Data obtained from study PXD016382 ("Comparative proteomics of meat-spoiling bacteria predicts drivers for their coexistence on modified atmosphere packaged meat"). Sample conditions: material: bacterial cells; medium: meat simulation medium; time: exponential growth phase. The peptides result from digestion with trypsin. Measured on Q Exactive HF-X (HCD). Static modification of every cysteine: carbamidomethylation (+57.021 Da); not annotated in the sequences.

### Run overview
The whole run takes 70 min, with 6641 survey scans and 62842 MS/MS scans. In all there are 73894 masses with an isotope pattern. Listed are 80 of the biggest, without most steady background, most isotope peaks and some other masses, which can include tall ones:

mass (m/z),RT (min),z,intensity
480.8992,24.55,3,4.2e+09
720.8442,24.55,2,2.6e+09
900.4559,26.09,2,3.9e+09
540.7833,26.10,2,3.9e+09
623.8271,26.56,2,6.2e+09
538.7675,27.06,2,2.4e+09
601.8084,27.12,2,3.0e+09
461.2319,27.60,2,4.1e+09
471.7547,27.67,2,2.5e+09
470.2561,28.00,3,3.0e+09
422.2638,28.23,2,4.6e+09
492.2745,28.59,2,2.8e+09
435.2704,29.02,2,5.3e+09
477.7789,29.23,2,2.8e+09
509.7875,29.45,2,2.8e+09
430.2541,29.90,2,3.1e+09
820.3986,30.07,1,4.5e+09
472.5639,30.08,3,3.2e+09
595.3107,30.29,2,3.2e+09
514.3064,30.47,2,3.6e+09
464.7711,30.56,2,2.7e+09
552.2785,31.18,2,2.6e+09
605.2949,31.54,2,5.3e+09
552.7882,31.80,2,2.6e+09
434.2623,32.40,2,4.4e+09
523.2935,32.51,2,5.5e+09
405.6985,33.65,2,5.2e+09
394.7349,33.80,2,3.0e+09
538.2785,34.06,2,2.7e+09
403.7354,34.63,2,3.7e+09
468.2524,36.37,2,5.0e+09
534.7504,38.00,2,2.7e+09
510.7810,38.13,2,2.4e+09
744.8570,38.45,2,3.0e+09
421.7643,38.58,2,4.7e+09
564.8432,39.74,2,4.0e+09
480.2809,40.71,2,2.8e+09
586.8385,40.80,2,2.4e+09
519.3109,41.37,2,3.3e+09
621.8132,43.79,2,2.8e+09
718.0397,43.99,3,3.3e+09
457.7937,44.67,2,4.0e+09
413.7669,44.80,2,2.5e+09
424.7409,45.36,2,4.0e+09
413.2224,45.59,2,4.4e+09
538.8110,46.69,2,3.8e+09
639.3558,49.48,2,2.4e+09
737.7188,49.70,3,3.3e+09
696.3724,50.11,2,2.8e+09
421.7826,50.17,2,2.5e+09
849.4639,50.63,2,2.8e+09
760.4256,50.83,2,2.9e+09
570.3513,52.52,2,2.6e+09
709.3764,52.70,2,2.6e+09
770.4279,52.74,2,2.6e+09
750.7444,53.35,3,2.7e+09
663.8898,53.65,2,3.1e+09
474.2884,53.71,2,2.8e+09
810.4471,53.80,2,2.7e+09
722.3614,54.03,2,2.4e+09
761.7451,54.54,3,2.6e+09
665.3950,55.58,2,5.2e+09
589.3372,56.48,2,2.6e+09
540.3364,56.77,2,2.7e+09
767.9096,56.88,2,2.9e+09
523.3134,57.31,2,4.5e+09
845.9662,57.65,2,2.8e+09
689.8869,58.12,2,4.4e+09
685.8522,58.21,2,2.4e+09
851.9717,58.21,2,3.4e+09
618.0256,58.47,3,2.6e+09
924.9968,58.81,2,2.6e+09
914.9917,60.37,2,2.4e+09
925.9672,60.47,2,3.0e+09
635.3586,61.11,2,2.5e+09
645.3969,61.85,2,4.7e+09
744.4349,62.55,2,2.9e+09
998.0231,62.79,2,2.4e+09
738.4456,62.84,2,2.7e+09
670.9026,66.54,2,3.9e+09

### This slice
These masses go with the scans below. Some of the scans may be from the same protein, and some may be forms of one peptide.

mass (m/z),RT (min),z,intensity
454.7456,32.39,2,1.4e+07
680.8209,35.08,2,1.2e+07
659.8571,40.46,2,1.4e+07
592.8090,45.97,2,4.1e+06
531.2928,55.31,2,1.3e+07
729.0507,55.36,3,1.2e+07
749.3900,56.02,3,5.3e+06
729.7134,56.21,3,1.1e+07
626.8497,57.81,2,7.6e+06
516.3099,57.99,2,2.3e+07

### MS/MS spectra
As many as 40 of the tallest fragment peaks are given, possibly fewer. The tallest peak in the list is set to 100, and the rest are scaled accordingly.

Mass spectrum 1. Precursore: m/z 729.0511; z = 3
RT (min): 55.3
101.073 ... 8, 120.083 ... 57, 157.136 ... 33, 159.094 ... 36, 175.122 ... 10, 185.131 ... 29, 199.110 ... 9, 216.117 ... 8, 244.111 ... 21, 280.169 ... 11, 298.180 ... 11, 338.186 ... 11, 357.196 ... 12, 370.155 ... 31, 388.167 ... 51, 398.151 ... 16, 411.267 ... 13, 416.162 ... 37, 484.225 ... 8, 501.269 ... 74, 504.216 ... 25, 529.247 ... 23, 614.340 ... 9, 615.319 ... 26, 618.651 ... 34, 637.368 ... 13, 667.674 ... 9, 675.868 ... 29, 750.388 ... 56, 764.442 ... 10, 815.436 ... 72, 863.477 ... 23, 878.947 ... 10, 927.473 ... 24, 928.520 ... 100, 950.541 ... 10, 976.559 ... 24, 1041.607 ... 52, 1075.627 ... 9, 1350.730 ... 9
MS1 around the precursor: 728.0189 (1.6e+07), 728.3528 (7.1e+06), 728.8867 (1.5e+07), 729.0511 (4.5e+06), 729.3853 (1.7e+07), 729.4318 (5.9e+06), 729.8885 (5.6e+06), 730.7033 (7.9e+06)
Ion assignments: 120.083 = imm F | 618.651 = y17(3+) | 157.136 = a2 | 675.868 = y12(2+) | 185.131 = b2 | 615.319 = y5-NH3 | 504.216 = internal PGSFD | 927.473 = y17(2+) | 878.947 = y16(2+) | 175.122 = y1 | 614.340 = y5-H2O | 1350.730 = y12 | 667.674 = y18(3+) | 101.073 = imm Q
Putative peptide: ALFPGSFDPLTNGHVDTIQR (90%)
From: Phosphopantetheine adenylyltransferase (coaD, A0AAW9K3B9)
Likely co-fragmented peptide: IAPTVLLPYDTVR, 2+, precursor 729.43. Ions: 750.388 = y6 | 863.477 = y7 | 976.559 = y8 | 1075.627 = y9

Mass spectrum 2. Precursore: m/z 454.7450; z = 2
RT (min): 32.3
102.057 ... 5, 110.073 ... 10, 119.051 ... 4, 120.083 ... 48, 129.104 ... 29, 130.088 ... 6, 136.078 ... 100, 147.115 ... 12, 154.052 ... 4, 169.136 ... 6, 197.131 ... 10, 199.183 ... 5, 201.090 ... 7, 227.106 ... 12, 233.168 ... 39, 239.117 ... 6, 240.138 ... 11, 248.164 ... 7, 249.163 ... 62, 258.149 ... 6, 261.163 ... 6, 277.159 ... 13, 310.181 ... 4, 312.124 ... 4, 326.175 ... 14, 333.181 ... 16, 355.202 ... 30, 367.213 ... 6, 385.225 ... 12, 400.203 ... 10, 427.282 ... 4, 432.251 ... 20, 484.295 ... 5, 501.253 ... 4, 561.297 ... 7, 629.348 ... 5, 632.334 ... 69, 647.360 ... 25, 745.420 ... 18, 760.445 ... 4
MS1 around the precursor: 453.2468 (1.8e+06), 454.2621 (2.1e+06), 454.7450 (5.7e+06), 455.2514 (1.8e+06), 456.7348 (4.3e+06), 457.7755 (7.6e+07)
Ion assignments: 136.078 = imm Y | 632.334 = y6 | 249.163 = a2 | 129.104 = y1-H2O | 432.251 = y4 | 745.420 = y7 | 333.181 = y3 | 277.159 = b2 | 147.115 = y1 | 561.297 = y5 | 201.090 = internal AE | 130.088 = y1-NH3 | 258.149 = y2-H2O | 102.057 = imm E
Putative peptide: YLAEVGEK (99%)
From: DNA translocase FtsK (RAK27_14605, A0AAW9JSU8)
Likely co-fragmented peptide: FIYVHTK, 2+, precursor 454.26. Ions: 248.164 = y2 | 261.163 = b2 | 385.225 = y3 | 484.295 = y4 | 647.360 = y5 | 760.445 = y6

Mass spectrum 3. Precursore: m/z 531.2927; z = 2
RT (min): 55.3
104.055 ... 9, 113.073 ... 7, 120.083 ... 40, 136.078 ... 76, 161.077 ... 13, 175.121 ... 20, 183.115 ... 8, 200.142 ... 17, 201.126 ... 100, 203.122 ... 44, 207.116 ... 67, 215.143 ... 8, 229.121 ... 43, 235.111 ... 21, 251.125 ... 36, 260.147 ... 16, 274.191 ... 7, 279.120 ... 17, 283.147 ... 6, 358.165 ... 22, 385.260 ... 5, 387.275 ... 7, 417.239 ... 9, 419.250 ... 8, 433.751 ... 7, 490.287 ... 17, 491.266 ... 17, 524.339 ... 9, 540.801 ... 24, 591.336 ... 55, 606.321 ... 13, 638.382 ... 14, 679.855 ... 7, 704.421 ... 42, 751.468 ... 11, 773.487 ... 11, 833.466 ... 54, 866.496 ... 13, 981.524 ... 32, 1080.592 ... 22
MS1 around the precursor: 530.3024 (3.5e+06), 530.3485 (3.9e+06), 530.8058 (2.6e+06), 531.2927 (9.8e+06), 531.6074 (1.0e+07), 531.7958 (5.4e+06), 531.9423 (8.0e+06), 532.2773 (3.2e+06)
Ion assignments: 201.126 = a2 | 591.336 = y5 | 833.466 = y7 | 229.121 = b2 | 704.421 = y6 | 358.165 = b3 | 175.121 = y1 | 490.287 = y4 | 417.239 = y7(2+) | 104.055 = imm M | 419.250 = y3
Putative peptide: DLEITAMIR (99%)
From: Phosphopantetheine adenylyltransferase (coaD, A0AAW9K3B9)
Likely co-fragmented peptide: AYFMVDDLNHLVR, 3+, precursor 531.61. Ions: 235.111 = b2 | 274.191 = y2 | 387.275 = y3 | 524.339 = y4 | 638.382 = y5 | 751.468 = y6 | 866.496 = y7 | 981.524 = y8 | 1080.592 = y9

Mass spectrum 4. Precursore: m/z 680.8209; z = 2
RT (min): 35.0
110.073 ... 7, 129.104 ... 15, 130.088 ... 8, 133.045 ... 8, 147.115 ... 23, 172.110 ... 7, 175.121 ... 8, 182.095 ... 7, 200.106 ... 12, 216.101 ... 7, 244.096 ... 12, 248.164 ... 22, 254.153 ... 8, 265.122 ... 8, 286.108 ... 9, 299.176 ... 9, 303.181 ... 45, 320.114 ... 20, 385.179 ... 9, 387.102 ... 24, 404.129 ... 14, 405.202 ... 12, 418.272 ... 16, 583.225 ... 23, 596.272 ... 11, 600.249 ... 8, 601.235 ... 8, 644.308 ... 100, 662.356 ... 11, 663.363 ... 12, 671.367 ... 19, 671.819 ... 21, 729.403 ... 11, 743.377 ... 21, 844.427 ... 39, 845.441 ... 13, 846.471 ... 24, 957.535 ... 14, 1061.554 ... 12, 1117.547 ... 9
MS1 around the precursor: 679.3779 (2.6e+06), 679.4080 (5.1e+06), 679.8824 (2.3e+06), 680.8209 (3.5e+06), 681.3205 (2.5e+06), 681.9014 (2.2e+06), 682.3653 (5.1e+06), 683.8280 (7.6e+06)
Ion assignments: 644.308 = y5 | 303.181 = y2 | 844.427 = y7 | 387.102 = b3-NH3 | 671.819 = precursor-H2O(2+) | 743.377 = y6 | 404.129 = b3 | 244.096 = b2 | 1117.547 = y9 | 133.045 = imm C(cam) | 600.249 = b5-H2O | 175.121 = y1 | 601.235 = b5-NH3 | 216.101 = a2
Putative peptide: QDCLTVPEDQR (99%)
From: DNA translocase FtsK (RAK27_14605, A0AAW9JSU8)

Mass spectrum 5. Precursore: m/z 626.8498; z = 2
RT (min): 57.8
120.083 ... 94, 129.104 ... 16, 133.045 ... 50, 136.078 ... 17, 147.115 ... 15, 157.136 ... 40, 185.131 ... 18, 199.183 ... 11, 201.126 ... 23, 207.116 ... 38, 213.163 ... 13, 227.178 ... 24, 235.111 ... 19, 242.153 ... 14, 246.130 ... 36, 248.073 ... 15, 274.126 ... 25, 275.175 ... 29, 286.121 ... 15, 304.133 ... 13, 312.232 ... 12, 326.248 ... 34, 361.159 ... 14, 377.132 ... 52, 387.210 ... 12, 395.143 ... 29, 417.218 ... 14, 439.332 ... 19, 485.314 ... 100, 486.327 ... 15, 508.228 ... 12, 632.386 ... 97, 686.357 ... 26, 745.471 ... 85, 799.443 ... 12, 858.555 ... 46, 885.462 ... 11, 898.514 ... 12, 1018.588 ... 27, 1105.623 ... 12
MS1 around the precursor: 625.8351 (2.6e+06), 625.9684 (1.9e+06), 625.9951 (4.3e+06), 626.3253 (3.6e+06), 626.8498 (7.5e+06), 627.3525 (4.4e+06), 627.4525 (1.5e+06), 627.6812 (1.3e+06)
Ion assignments: 485.314 = y5 | 632.386 = y6 | 120.083 = imm F | 745.471 = y7 | 377.132 = b3-H2O | 133.045 = imm C(cam) | 858.555 = y8 | 207.116 = a2 | 246.130 = internal CL-CO | 275.175 = y3 | 395.143 = b3 | 1018.588 = y9 | 274.126 = internal CL | 227.178 = internal LI | 201.126 = y2-NH3 | 235.111 = b2 | 129.104 = y1-H2O | 147.115 = y1 | 248.073 = internal SC | 361.159 = internal SCL | 242.153 = internal IGA | 1105.623 = y10 | 508.228 = b4 | 387.210 = internal CLI | 199.183 = internal LI-CO
Putative peptide: FSCLIFPIGAK (99%)
From: mannosyl-glycoprotein endo-beta-N-acetylglucosaminidase (RAK27_10145, A0AAW9K6L4)

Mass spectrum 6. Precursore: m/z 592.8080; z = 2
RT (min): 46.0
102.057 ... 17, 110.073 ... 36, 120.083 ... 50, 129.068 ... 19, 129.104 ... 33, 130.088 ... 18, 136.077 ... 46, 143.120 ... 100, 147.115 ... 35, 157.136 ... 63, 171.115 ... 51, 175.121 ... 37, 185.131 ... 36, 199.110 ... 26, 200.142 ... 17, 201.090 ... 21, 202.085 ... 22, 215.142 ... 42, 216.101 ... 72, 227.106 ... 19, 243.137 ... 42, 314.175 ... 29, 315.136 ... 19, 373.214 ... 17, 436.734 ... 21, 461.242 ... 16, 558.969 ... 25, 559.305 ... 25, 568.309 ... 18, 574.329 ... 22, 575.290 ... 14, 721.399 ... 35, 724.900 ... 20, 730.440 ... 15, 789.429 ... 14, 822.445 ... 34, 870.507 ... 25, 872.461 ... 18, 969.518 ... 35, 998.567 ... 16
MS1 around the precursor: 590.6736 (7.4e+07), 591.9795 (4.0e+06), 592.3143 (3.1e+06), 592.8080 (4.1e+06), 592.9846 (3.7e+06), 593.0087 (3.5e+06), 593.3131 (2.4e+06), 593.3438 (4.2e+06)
Ion assignments: 216.101 = b2 | 120.083 = imm F | 721.399 = y6 | 969.518 = y8 | 147.115 = y1 | 822.445 = y7 | 129.104 = y1-H2O | 574.329 = y5 | 315.136 = internal NAE | 130.088 = y1-NH3 | 102.057 = imm E | 461.242 = y4
Putative peptide: TNFTFINAEK (99%)
From: DNA translocase FtsK (RAK27_14605, A0AAW9JSU8)

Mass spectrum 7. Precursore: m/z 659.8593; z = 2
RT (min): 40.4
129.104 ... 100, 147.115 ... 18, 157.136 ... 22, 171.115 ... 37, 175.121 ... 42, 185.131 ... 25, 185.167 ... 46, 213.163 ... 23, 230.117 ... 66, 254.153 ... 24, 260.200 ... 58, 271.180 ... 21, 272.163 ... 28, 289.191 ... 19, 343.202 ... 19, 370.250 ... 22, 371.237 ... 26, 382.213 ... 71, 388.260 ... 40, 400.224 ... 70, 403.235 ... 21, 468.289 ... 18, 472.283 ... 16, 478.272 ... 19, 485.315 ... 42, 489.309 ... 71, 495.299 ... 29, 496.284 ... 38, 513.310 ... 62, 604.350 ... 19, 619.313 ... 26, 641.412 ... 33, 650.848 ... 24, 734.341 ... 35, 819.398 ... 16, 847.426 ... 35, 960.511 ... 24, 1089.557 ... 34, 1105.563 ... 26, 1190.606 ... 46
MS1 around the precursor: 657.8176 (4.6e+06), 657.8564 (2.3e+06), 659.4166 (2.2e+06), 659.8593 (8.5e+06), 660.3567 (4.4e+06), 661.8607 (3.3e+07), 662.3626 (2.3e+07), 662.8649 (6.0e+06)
Ion assignments: 1190.606 = y10 | 175.121 = y1 | 847.426 = y7 | 734.341 = y6 | 1089.557 = y9 | 619.313 = y5 | 960.511 = y8 | 650.848 = precursor-H2O(2+) | 403.235 = y3 | 472.283 = b4
Putative peptide: KTELLDTDLDR (90%)
From: DNA translocase FtsK (RAK27_14605, A0AAW9JSU8)

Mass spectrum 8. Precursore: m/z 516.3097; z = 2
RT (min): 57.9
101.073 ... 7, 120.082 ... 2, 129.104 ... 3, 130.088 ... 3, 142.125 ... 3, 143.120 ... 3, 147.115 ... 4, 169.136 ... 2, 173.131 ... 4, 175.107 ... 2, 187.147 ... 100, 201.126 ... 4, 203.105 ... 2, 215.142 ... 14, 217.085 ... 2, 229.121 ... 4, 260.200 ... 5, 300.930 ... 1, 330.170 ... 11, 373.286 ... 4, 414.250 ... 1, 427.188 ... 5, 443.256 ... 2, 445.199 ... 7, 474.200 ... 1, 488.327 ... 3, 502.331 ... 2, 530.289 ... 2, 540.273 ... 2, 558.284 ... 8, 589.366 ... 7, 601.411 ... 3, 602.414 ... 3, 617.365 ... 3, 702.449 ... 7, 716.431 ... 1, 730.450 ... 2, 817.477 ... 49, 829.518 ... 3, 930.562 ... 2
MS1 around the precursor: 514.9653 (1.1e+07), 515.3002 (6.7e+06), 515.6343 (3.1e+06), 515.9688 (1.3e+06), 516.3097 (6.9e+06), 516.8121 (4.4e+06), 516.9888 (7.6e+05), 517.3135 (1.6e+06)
Ion assignments: 187.147 = a2 | 817.477 = y7 | 215.142 = b2 | 330.170 = b3 | 445.199 = internal DISE | 702.449 = y6 | 589.366 = y5 | 260.200 = y2 | 373.286 = y3 | 173.131 = internal IS-CO | 201.126 = internal IS | 229.121 = internal ID | 147.115 = y1 | 130.088 = y1-NH3 | 129.104 = y1-H2O | 443.256 = b4 | 502.331 = y4 | 530.289 = b5 | 930.562 = y8 | 217.085 = internal SE
Putative peptide: TIDISELLK (99%)
From: mannosyl-glycoprotein endo-beta-N-acetylglucosaminidase (RAK27_10145, A0AAW9K6L4)

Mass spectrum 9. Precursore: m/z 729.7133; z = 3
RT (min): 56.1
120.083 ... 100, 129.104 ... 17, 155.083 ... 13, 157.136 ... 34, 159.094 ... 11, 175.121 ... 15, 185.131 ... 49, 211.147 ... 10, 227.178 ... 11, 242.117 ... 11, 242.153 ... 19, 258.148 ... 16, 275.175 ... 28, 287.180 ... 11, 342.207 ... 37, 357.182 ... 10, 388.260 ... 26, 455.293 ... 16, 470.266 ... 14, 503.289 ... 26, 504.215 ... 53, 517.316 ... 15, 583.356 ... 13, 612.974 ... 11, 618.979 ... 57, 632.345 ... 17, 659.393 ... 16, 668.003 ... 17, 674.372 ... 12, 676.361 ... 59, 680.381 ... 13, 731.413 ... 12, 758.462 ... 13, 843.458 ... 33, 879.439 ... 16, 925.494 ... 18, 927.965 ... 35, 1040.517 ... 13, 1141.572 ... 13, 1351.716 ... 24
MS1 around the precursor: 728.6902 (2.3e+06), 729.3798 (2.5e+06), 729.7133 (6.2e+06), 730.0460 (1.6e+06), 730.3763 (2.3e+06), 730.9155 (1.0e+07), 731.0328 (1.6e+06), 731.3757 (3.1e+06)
Ion assignments: 120.083 = imm F | 676.361 = y12(2+) | 618.979 = y17(3+) | 504.215 = internal PGSFD | 185.131 = b2 | 927.965 = y17(2+) | 157.136 = a2 | 1351.716 = y12 | 668.003 = y18(3+) | 879.439 = y16(2+) | 175.121 = y1 | 1040.517 = y9 | 1141.572 = y10 | 242.117 = internal PGS
Putative peptide: ALFPGSFDPLTNGHVDTIER via the M+1 peak (90%)
From: Phosphopantetheine adenylyltransferase (coaD, A0AAW9K3B9) (or a close relative)

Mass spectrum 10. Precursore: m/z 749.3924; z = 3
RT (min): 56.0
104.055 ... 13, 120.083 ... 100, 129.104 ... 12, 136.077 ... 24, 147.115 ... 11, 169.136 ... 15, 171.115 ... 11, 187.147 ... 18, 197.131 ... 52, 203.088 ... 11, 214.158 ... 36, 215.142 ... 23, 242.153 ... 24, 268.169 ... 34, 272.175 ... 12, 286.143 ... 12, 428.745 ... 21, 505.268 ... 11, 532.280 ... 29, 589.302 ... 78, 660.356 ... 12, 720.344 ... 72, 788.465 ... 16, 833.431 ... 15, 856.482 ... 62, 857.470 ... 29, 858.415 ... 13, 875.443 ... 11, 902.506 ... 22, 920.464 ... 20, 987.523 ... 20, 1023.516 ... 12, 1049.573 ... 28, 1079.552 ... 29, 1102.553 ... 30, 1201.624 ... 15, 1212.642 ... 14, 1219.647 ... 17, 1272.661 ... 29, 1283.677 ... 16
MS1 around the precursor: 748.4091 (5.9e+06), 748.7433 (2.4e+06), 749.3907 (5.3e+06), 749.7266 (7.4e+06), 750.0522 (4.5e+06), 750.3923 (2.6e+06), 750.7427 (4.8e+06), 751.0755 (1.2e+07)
Ion assignments: 120.083 = imm F | 856.482 = y7 | 197.131 = internal PV | 214.158 = a2 | 1102.553 = y9 | 1272.661 = y11 | 242.153 = b2 | 428.745 = y7(2+) | 920.464 = y17-H2O(2+) | 987.523 = y8 | 169.136 = internal PV-CO | 1201.624 = y10 | 104.055 = imm M | 858.415 = b8-NH3 | 286.143 = internal AVD | 660.356 = y5 | 272.175 = y2 | 875.443 = b8 | 171.115 = internal VA
Putative peptide: QLFGSDNLVAVDMPVEMKPR (90%)
From: DNA translocase FtsK (RAK27_14605, A0AAW9JSU8)
Likely co-fragmented peptide: LTAYFNGLLEGATK, 2+, precursor 749.41. Ions: 147.115 = y1 | 215.142 = b2 | 505.268 = y5 | 788.465 = y8 | 902.506 = y9 | 1049.573 = y10 | 1212.642 = y11 | 1283.677 = y12

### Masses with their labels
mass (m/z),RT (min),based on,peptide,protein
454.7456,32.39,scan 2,YLAEVGEK,DNA translocase FtsK (A0AAW9JSU8)
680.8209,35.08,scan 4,QDCLTVPEDQR,DNA translocase FtsK (A0AAW9JSU8)
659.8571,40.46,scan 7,KTELLDTDLDR,DNA translocase FtsK (A0AAW9JSU8)
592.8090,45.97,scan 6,TNFTFINAEK,DNA translocase FtsK (A0AAW9JSU8)
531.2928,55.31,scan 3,DLEITAMIR,coaD
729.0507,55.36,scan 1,ALFPGSFDPLTNGHVDTIQR,coaD
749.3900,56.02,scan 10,QLFGSDNLVAVDMPVEMKPR,DNA translocase FtsK (A0AAW9JSU8)
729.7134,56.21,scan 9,ALFPGSFDPLTNGHVDTIER via the M+1 peak,coaD (or a close relative)
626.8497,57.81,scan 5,FSCLIFPIGAK,mannosyl-glycoprotein endo-beta-N-acetylglucosaminidase (A0AAW9K6L4)
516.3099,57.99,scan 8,TIDISELLK,mannosyl-glycoprotein endo-beta-N-acetylglucosaminidase (A0AAW9K6L4)

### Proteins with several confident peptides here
- Scans 1, 3 and 9: 3 peptides of Phosphopantetheine adenylyltransferase (coaD, A0AAW9K3B9). These scans cover residues 5-24 and 81-89 of its 163 residues. 1 of the peptides could also come from a close relative.
- Scans 2, 4, 6, 7 and 10: 5 peptides of DNA translocase FtsK (RAK27_14605, A0AAW9JSU8). These scans cover residues 590-609, 669-679, 734-741, 827-836 and 879-889 of its 936 residues.
- Scans 5 and 8: 2 peptides of mannosyl-glycoprotein endo-beta-N-acetylglucosaminidase (RAK27_10145, A0AAW9K6L4). These scans cover residues 16-26 and 111-119 of its 316 residues.